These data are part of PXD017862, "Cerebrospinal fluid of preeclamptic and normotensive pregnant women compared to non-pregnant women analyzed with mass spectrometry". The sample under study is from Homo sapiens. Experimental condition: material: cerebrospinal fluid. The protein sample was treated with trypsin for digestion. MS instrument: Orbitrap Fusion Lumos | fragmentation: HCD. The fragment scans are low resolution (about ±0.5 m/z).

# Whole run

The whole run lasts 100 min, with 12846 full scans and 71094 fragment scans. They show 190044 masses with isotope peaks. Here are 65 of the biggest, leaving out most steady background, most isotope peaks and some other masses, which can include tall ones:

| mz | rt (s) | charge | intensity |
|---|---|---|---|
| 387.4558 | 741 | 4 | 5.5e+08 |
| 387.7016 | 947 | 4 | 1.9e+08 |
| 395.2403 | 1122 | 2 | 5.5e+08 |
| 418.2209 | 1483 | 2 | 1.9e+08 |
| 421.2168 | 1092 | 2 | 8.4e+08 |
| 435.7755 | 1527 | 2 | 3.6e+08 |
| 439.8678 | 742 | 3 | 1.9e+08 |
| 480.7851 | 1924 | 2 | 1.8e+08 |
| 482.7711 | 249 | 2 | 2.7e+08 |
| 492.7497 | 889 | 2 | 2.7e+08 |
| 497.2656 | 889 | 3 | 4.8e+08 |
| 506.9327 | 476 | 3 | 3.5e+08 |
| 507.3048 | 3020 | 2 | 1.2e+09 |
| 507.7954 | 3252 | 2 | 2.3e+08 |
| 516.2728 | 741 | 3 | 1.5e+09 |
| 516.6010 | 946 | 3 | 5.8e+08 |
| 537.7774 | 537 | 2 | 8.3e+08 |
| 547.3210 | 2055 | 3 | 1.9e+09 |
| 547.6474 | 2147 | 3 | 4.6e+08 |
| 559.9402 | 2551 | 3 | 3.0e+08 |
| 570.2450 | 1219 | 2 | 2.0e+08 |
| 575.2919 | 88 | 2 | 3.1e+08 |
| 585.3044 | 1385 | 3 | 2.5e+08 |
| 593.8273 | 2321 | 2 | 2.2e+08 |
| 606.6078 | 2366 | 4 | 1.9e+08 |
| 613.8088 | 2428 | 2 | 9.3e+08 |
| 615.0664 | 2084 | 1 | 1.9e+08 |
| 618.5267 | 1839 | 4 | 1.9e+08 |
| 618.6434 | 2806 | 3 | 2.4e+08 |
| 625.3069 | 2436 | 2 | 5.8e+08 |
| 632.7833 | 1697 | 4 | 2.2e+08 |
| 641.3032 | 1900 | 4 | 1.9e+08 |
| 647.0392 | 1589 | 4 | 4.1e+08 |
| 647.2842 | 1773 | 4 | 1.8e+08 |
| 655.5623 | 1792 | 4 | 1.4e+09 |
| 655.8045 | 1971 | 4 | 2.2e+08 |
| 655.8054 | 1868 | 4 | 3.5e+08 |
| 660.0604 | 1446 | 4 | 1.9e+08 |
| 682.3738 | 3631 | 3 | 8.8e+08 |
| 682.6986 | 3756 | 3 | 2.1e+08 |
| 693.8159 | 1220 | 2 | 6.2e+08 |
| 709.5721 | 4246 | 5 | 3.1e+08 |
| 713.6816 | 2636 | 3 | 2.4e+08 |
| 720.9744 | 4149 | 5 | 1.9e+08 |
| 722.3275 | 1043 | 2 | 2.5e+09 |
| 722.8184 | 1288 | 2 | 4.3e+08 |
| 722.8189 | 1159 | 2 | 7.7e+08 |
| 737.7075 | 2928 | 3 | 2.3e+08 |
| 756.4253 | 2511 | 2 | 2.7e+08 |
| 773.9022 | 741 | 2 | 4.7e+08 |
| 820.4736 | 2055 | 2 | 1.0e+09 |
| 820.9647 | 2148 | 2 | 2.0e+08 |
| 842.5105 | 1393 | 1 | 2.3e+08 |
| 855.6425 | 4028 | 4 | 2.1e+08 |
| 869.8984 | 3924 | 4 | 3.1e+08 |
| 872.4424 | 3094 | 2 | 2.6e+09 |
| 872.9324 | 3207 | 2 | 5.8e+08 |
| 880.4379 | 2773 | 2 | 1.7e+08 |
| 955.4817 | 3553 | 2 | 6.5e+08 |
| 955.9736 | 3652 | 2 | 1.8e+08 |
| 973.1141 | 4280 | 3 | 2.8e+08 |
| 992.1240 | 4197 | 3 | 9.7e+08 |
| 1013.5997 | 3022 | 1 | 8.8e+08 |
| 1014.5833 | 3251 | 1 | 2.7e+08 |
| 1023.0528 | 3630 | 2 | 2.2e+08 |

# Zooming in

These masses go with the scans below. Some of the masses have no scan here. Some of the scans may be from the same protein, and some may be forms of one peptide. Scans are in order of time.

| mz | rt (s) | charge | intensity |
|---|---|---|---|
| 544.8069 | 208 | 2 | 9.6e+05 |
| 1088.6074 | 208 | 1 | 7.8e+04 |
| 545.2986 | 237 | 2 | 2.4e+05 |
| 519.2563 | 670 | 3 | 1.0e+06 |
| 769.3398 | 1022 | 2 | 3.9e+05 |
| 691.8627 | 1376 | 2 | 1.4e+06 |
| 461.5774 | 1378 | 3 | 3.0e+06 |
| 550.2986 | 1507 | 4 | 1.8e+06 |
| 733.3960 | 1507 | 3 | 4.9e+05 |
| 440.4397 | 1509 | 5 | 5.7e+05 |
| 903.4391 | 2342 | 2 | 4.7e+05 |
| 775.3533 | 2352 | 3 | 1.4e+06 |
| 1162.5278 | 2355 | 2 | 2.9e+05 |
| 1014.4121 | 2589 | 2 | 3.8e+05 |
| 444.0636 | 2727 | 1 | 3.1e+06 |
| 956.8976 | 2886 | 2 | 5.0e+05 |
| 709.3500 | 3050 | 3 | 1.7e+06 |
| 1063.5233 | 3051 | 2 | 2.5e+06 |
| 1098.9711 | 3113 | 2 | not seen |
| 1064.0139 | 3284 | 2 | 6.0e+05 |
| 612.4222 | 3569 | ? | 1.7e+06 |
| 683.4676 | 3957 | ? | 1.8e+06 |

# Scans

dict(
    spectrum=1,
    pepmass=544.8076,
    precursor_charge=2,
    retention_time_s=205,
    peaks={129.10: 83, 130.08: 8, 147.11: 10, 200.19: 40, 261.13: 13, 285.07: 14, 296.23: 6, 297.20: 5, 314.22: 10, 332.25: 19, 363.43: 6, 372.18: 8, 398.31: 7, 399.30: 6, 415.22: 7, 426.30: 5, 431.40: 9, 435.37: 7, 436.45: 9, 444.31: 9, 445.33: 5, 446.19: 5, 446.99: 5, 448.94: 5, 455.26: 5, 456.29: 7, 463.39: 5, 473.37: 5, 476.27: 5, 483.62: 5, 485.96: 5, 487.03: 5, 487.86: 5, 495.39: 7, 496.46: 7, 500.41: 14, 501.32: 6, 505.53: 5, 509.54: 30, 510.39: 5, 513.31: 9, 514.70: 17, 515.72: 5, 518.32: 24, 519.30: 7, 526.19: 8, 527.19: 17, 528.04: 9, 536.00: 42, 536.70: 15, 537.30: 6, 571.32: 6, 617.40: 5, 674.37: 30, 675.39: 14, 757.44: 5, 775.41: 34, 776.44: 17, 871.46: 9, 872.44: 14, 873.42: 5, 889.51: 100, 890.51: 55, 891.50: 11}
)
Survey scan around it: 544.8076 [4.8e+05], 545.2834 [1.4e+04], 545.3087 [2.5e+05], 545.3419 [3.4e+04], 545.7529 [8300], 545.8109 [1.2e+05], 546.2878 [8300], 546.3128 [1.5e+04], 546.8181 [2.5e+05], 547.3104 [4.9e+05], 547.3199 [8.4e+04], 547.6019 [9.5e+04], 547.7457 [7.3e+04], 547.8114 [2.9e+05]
Candidate sequences:
1) AKNTGVSVGQK - 99%
Source protein: Opioid-binding protein/cell adhesion molecule (OPCML, Q14982)
Peak annotations:
mz,ion
129.10,y1-H2O
147.11,y1
200.19,b2
296.23,b3-H2O
314.22,b3
332.25,y3
398.31,b4-NH3
415.22,b4
431.40,y4
436.45,y9-H2O^2
444.31,a5
455.26,b5-NH3
500.41,y10-H2O^2 or y5-H2O
509.54,y10^2
518.32,y5
519.30,y5+i
536.00,parent-H2O^2
571.32,b6
617.40,y6
674.37,y7
675.39,y7+i
775.41,y8
776.44,y8+i
871.46,y9-H2O
872.44,y9-NH3
873.42,y9-NH3+i
889.51,y9
890.51,y9+i

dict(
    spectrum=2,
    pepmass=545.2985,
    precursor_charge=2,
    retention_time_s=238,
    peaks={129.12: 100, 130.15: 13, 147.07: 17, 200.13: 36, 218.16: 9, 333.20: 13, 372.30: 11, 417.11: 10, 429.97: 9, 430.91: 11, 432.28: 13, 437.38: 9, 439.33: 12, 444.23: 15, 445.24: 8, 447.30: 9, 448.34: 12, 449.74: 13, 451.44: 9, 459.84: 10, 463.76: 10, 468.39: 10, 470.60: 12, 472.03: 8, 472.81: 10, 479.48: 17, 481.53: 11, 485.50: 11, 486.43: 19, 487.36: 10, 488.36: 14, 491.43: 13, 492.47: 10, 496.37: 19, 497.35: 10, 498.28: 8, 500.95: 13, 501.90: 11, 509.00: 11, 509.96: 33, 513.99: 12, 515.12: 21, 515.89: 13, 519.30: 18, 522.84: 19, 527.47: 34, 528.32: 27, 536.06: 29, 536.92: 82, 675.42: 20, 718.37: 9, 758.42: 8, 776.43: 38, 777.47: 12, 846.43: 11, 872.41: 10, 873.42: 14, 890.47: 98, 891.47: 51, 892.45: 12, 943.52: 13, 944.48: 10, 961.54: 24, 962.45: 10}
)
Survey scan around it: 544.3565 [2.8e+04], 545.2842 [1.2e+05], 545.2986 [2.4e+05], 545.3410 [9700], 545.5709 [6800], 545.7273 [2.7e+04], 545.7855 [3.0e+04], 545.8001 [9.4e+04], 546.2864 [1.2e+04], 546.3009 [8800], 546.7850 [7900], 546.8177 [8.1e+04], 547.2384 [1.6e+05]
Relative to scan 1, this peptide measures about 0.98 Da heavier. Recurring here: scan 1's b2, y1 and y10^2.
Candidate sequences:
1) AKNTGVSVGQ(deam)K - 98%
Source protein: Opioid-binding protein/cell adhesion molecule (OPCML, Q14982)
Peak annotations:
mz,ion
129.12,y1-H2O
147.07,y1
200.13,b2
333.20,y3
432.28,y4
509.96,y10^2
519.30,y5
675.42,y7
758.42,y8-H2O
776.43,y8
777.47,y8+i
873.42,y9-NH3
890.47,y9
891.47,y9+i
943.52,b10
944.48,b10+i

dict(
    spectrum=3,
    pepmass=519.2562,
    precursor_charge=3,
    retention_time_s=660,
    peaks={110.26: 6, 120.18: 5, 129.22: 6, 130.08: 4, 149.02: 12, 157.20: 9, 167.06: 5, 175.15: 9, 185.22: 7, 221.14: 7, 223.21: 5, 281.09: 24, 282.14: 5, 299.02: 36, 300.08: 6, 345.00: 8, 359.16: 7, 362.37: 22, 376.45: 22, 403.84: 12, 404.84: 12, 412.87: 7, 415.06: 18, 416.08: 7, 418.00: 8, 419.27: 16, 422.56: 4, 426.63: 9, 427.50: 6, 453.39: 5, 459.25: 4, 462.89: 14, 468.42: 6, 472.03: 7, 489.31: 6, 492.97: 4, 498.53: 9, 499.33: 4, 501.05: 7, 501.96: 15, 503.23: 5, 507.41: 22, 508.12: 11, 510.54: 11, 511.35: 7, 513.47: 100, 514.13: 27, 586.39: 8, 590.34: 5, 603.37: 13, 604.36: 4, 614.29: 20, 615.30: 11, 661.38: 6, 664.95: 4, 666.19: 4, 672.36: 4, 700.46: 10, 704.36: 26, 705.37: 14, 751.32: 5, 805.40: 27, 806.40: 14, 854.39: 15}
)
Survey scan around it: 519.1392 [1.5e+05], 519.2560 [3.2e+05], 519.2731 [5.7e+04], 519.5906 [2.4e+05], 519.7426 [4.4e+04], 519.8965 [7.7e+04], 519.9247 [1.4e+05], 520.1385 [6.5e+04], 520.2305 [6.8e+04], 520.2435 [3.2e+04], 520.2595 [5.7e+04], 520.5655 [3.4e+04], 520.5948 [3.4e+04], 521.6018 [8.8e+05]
Candidate sequences:
1) RAPWCHTTNSQVR - 99%
Source protein: Plasminogen (PLG, P00747)
Peak annotations:
mz,ion
110.26,H immonium
157.20,y1-H2O
175.15,y1
376.45,b6^2
426.63,b7^2
462.89,y8-H2O^2
489.31,y4
513.47,parent-H2O^3
586.39,y5-NH3 or a5
603.37,y5
604.36,y5+i
614.29,b5
615.30,b5+i
664.95,y11^2
700.46,y12^2
704.36,y6
705.37,y6+i
751.32,b6
805.40,y7
806.40,y7+i

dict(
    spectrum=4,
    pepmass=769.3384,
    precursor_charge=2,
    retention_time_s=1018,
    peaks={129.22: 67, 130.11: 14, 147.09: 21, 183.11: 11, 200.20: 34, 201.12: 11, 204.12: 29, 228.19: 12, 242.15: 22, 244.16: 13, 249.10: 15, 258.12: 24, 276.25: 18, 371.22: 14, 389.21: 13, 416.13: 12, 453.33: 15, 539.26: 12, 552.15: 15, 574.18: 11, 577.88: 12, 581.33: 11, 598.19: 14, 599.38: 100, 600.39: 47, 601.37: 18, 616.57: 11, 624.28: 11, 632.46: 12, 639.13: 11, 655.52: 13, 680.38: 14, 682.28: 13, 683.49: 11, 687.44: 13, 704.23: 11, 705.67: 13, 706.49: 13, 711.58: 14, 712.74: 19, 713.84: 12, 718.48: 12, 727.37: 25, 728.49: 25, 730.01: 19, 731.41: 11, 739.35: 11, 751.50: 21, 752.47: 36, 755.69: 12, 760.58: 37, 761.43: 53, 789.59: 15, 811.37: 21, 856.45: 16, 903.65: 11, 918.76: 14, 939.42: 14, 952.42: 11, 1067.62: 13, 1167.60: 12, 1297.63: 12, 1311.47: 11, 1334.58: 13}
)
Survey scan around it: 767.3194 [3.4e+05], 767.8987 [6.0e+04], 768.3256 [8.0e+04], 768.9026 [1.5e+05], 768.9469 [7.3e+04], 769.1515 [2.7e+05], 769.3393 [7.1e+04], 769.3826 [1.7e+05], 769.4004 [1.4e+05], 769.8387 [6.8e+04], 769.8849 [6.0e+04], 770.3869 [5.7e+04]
Candidate sequences:
1) NLDENYCRNPDGK - 99%
Source protein: Plasminogen (PLG, P00747)
Peak annotations:
mz,ion
129.22,y1-H2O
147.09,y1
200.20,a2
204.12,y2
228.19,b2
416.13,y4
731.41,b6-H2O
760.58,parent-H2O^2
789.59,y7
952.42,y8
1334.58,b11

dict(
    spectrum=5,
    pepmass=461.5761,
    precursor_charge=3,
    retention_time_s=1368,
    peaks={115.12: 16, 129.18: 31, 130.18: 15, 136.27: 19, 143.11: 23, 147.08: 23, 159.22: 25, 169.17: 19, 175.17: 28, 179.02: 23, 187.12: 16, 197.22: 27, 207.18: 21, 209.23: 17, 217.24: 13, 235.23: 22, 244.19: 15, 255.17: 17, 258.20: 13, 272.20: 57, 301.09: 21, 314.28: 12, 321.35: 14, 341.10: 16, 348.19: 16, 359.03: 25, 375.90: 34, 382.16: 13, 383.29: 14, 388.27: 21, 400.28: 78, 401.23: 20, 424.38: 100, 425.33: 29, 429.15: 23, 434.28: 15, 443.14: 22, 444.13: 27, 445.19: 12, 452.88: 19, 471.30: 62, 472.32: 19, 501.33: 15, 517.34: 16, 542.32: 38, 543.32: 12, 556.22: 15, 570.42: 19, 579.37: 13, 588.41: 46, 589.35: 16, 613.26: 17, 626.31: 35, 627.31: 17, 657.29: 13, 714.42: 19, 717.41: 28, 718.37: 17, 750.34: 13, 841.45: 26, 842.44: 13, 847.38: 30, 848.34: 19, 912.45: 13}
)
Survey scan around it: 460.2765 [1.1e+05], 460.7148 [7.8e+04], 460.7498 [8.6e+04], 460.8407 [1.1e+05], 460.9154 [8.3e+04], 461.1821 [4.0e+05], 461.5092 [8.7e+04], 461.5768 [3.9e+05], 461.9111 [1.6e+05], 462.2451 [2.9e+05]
Candidate sequences:
1) VYHVGLGDAAQPR - 99%
Source protein: Extracellular sulfatase Sulf-2 (SULF2, Q8IWU5)
Peak annotations:
mz,ion
175.17,y1
235.23,a2
255.17,y2-NH3
272.20,y2
400.28,y3
401.23,y3+i
471.30,y4
472.32,y4+i
542.32,y5
543.32,y5+i
556.22,b11^2 or b5
657.29,y6
714.42,y7
841.45,b8
842.44,b8+i
912.45,b9

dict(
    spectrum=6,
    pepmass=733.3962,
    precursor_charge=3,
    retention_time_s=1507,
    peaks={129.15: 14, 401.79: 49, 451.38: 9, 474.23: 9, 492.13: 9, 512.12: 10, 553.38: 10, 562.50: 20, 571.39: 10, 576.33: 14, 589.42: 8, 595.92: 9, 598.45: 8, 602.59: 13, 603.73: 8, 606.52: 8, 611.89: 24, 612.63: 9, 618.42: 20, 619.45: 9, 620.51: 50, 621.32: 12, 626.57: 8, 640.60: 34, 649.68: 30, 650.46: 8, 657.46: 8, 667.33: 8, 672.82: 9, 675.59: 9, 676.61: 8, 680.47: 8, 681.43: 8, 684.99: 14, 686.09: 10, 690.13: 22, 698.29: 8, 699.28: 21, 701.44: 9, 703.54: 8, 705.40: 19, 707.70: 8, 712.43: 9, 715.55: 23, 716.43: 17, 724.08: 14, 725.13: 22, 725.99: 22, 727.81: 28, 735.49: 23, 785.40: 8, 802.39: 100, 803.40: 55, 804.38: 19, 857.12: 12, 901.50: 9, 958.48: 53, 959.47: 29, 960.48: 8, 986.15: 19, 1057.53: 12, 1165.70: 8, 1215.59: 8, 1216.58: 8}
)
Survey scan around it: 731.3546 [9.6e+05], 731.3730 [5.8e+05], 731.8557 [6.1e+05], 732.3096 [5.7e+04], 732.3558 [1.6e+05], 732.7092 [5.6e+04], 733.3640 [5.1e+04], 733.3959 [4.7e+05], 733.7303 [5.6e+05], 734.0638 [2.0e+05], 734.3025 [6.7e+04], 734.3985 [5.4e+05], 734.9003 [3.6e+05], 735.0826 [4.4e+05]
Candidate sequences:
1) ETKKHVLFGTVGVPEHTYR - 90%
Source protein: Thy-1 membrane glycoprotein (THY1, P04216)
Peak annotations:
mz,ion
401.79,y6^2
451.38,y7^2
562.50,b10-H2O^2
576.33,y4
611.89,b11-H2O^2
640.60,b12-H2O^2
649.68,b12^2
675.59,b18^3
690.13,b13-H2O^2
699.28,b13^2
705.40,y5
785.40,y6-NH3
802.39,y6
803.40,y6+i
901.50,y7
958.48,y8
959.47,y8+i
1057.53,y9
1215.59,y11

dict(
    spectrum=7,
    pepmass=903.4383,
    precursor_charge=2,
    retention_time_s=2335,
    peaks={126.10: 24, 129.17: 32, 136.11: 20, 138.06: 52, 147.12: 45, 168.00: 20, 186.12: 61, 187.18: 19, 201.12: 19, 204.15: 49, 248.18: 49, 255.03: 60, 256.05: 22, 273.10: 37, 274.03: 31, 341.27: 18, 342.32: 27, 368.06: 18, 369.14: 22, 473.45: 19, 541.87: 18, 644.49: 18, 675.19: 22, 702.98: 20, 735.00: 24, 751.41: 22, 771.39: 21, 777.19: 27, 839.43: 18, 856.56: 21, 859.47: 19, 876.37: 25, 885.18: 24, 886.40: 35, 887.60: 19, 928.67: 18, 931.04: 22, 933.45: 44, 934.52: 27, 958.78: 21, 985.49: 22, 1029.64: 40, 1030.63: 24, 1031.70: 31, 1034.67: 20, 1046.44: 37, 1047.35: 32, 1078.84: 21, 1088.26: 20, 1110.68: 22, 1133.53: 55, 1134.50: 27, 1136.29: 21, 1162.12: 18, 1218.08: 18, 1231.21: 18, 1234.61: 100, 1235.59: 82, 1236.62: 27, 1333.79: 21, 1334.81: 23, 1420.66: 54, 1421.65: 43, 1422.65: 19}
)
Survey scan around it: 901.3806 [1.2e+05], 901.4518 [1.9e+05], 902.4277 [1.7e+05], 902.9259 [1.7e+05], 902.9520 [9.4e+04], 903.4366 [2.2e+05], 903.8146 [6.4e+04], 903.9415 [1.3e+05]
Candidate sequences: no confident match

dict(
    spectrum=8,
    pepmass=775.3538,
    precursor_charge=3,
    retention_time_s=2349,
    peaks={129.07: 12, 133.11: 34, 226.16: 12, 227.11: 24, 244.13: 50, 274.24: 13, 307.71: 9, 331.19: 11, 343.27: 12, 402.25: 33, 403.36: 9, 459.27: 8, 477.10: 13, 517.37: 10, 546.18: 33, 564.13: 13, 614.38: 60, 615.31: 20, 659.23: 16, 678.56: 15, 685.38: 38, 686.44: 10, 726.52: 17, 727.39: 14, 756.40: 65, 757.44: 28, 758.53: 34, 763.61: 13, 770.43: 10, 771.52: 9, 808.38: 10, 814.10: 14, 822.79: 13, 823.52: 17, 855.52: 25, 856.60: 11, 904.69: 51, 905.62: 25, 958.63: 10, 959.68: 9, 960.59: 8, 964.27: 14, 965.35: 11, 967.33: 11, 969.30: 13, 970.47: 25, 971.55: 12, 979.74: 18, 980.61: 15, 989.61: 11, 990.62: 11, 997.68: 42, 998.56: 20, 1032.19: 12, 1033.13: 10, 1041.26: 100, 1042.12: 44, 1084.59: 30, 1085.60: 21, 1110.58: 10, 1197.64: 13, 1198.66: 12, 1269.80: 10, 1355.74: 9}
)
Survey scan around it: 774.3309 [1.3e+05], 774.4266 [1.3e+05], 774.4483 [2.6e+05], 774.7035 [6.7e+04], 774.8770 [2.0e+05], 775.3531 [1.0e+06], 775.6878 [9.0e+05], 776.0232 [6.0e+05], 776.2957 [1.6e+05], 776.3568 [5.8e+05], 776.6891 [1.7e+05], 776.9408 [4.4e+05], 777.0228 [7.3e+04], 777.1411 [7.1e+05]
Candidate sequences:
1) DQSGEYEC(cam)SALNDVAAPDVRK - 99%
Source protein: Opioid-binding protein/cell adhesion molecule (OPCML, Q14982)
Peak annotations:
mz,ion
129.07,y1-H2O
226.16,b2-H2O
227.11,b2-NH3
244.13,b2
307.71,y5^2
331.19,b3
343.27,y6^2
402.25,y3
403.36,y3+i
517.37,y4
564.13,b10^2
614.38,y5
615.31,y5+i
678.56,y13^2
685.38,y6
686.44,y6+i
726.52,b13-H2O^2
756.40,y7
757.44,y7+i
758.53,y14^2
814.10,y15-H2O^2
822.79,y15^2
855.52,y8
856.60,y8+i
904.69,y16^2 or b17^2
969.30,b8
970.47,y9
971.55,y9+i
997.68,y18^2
1041.26,y19^2
1084.59,y10
1085.60,y10+i
1197.64,y11
1198.66,y11+i
1355.74,y13

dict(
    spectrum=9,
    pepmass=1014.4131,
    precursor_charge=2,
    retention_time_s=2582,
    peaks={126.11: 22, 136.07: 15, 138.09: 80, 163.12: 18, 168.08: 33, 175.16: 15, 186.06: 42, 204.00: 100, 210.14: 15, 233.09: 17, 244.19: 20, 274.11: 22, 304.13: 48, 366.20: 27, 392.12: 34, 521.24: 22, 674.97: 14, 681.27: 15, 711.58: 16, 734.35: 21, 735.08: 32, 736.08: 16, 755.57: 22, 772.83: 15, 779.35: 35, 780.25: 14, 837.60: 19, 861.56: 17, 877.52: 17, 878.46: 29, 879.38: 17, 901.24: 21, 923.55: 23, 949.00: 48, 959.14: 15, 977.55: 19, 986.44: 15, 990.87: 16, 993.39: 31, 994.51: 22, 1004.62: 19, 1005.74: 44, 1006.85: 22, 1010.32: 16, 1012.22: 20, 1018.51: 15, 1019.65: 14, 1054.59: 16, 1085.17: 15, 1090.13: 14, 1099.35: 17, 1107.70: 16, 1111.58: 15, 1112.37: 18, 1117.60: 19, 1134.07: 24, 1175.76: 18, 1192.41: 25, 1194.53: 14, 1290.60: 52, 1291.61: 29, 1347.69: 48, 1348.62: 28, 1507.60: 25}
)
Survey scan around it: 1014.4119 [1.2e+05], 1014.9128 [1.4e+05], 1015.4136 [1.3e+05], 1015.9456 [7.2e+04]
Candidate sequences:
1) MPYEC(cam)GPSLDVC(cam)AQ(deam)DER - 95%
Source protein: Complement component C7 (C7, P10643)
Peak annotations:
mz,ion
136.07,Y immonium
175.16,y1
304.13,y2
392.12,b3
521.24,b4
681.27,b5
779.35,y6
780.25,y6+i
878.46,y7
879.38,y7+i
949.00,y16^2
993.39,y8
994.51,y8+i
1005.74,parent-H2O^2
1290.60,y11
1291.61,y11+i
1347.69,y12
1348.62,y12+i
1507.60,y13

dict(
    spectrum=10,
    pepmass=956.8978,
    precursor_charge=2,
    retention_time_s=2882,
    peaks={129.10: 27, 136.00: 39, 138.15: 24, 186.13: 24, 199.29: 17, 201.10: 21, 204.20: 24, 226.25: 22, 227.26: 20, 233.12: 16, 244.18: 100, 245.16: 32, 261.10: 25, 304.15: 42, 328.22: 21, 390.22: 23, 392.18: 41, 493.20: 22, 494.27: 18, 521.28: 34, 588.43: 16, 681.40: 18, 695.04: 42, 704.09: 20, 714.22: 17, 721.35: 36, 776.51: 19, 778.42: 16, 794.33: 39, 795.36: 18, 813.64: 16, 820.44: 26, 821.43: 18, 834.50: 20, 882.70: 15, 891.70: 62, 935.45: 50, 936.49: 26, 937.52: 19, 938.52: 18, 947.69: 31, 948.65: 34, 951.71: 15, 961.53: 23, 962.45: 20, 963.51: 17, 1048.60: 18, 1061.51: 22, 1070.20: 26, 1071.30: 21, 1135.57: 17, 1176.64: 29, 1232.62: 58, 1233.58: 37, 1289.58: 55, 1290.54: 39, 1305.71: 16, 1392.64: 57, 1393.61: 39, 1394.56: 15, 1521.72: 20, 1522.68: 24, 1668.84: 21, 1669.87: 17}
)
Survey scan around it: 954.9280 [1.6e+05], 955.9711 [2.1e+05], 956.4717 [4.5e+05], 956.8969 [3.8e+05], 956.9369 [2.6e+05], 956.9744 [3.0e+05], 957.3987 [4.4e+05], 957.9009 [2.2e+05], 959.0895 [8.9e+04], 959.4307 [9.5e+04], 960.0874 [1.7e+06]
Compared with scan 9, the neutral mass is about 115.03 Da lighter. The peaks in common include that scan's b3, b4 and y2. Moved by the same mass, divided by the ion's charge: that scan's y12 to 1232.62 (y11 here), y13 to 1392.64, y16^2 to 891.70.
Candidate sequences:
1) MPYECGPSLDVCAQDER - 99%
Source protein: Complement component C7 (C7, P10643)
Peak annotations:
mz,ion
136.00,Y immonium
201.10,a2
304.15,y2
392.18,b3
493.20,a4
521.28,b4
681.40,b6
721.35,y6
778.42,b7
820.44,y7
891.70,y16^2
935.45,y8
936.49,y8+i
947.69,parent-H2O^2
1048.60,y9
1135.57,y10
1232.62,y11
1233.58,y11+i
1289.58,y12
1290.54,y12+i
1392.64,y13
1393.61,y13+i
1521.72,y14
1522.68,y14+i

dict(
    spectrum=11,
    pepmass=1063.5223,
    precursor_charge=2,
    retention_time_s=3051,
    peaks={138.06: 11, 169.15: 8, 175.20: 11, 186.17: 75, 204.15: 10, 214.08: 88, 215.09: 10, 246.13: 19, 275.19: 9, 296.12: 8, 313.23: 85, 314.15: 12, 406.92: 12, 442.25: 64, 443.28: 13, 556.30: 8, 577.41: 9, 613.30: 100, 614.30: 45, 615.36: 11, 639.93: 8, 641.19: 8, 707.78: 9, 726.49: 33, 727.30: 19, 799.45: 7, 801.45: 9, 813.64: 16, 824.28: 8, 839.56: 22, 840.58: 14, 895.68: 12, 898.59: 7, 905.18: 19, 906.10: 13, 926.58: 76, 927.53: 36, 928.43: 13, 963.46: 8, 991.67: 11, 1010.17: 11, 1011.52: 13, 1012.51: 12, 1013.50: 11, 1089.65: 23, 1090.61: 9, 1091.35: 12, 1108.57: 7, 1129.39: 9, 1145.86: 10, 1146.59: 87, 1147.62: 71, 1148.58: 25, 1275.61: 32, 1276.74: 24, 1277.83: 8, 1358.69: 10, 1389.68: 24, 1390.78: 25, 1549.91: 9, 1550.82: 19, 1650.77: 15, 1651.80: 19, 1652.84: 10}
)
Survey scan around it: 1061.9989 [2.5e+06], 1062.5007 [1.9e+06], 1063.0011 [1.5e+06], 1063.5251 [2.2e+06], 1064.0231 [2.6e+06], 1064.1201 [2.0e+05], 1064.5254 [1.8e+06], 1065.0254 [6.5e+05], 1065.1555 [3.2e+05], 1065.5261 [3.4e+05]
Candidate sequences:
1) NVVYTC(cam)NEGYSLIGNPVAR - 99%
Source protein: Complement component C7 (C7, P10643)
Peak annotations:
mz,ion
175.20,y1
186.17,a2
214.08,b2
246.13,y2
296.12,b3-NH3
313.23,b3
442.25,y4
443.28,y4+i
556.30,y5
577.41,b5
613.30,y6
614.30,y6+i
726.49,y7
727.30,y7+i
839.56,y8
840.58,y8+i
898.59,y16-H2O^2
926.58,y9
927.53,y9+i
963.46,b8-NH3
1089.65,y10
1090.61,y10+i
1146.59,y11
1147.62,y11+i
1275.61,y12
1276.74,y12+i
1389.68,y13
1390.78,y13+i
1650.77,y15

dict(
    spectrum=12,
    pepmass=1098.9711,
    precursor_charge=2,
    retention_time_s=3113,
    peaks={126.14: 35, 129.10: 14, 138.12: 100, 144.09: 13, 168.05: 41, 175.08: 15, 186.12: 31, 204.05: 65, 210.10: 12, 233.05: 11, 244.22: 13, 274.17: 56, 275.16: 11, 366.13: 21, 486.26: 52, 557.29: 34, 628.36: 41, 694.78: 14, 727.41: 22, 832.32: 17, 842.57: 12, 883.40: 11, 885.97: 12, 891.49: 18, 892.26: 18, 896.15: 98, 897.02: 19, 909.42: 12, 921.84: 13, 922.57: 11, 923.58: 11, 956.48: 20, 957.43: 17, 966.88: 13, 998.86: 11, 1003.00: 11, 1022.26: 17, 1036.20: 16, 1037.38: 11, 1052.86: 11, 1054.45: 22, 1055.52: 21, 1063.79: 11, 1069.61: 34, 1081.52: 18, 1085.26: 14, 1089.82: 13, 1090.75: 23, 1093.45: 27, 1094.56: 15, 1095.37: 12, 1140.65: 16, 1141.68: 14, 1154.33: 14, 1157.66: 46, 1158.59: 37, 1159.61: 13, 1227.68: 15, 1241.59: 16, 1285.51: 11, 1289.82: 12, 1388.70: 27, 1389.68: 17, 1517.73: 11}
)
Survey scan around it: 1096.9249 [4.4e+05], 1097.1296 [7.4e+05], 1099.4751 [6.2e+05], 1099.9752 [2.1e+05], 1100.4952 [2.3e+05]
Candidate sequences: no peptide assigned

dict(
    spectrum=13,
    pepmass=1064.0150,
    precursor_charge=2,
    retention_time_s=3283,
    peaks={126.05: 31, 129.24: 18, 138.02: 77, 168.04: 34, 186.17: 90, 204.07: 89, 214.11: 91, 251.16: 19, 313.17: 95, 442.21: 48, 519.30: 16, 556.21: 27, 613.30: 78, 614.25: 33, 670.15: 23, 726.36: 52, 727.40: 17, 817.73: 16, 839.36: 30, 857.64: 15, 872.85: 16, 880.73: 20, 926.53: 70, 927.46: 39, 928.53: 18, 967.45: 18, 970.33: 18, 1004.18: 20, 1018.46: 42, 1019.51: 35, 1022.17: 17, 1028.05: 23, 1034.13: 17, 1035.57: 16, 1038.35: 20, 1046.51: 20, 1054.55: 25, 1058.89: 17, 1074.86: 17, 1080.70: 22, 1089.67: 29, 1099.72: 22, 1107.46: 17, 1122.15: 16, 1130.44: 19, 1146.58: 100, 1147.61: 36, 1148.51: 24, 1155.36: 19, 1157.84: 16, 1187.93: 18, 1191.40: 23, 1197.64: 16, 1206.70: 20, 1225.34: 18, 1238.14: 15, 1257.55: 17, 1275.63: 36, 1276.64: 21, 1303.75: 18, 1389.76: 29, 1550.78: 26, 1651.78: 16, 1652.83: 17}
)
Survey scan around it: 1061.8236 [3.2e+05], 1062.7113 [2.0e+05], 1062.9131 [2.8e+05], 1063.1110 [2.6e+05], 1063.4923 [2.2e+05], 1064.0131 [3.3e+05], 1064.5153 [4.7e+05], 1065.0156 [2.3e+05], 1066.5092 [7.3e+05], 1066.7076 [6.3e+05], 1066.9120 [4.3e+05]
Against scan 11, this peptide measures about 0.99 Da heavier. The peaks in common include that scan's y5, y6, y7, y8, y9, y10, y11 and y12.
Candidate sequences:
1) NVVYTC(cam)N(deam)EGYSLIGNPVAR - 90%
Source protein: Complement component C7 (C7, P10643)
Peak annotations:
mz,ion
186.17,a2
214.11,b2
313.17,b3
442.21,y4
556.21,y5
613.30,y6
614.25,y6+i
726.36,y7
727.40,y7+i
839.36,y8
926.53,y9
927.46,y9+i
1038.35,b9
1089.67,y10
1146.58,y11
1147.61,y11+i
1257.55,y12-H2O
1275.63,y12
1276.64,y12+i
1550.78,y14
1651.78,y15
1652.83,y15+i

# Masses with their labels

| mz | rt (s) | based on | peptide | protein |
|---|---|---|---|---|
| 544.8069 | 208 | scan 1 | AKNTGVSVGQK | OPCML |
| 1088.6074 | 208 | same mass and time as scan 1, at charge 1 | AKNTGVSVGQK | OPCML |
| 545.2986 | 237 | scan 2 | AKNTGVSVGQ(deam)K | OPCML |
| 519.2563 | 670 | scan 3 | RAPWCHTTNSQVR | PLG |
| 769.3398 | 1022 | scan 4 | NLDENYCRNPDGK | PLG |
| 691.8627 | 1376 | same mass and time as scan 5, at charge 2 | VYHVGLGDAAQPR | SULF2 |
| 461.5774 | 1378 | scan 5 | VYHVGLGDAAQPR | SULF2 |
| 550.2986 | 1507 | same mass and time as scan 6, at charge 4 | ETKKHVLFGTVGVPEHTYR | THY1 |
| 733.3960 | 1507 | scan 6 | ETKKHVLFGTVGVPEHTYR | THY1 |
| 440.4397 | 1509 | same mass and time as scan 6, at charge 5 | ETKKHVLFGTVGVPEHTYR | THY1 |
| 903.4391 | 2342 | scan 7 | unknown | - |
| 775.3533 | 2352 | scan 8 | DQSGEYEC(cam)SALNDVAAPDVRK | OPCML |
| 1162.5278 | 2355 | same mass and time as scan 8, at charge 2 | DQSGEYEC(cam)SALNDVAAPDVRK | OPCML |
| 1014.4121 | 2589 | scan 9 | MPYEC(cam)GPSLDVC(cam)AQ(deam)DER | C7 |
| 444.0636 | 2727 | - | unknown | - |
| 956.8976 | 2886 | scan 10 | MPYECGPSLDVCAQDER | C7 |
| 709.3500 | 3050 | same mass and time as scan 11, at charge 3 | NVVYTC(cam)NEGYSLIGNPVAR | C7 |
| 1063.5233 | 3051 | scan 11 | NVVYTC(cam)NEGYSLIGNPVAR | C7 |
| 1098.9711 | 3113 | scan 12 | unknown | - |
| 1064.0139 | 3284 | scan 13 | NVVYTC(cam)N(deam)EGYSLIGNPVAR | C7 |
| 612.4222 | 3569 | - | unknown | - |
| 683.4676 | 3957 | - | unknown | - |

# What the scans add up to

- Scans 1, 2 and 8: 2 peptides of Opioid-binding protein/cell adhesion molecule (OPCML, Q14982). These scans cover residues 195-215 and 229-239 of its 345 residues.
- Scans 3 and 4: 2 peptides of Plasminogen (PLG, P00747). These scans cover residues 318-343 of its 810 residues.
- Scans 9, 10, 11 and 13: 2 peptides of Complement component C7 (C7, P10643). These scans cover residues 594-612 and 717-733 of its 843 residues.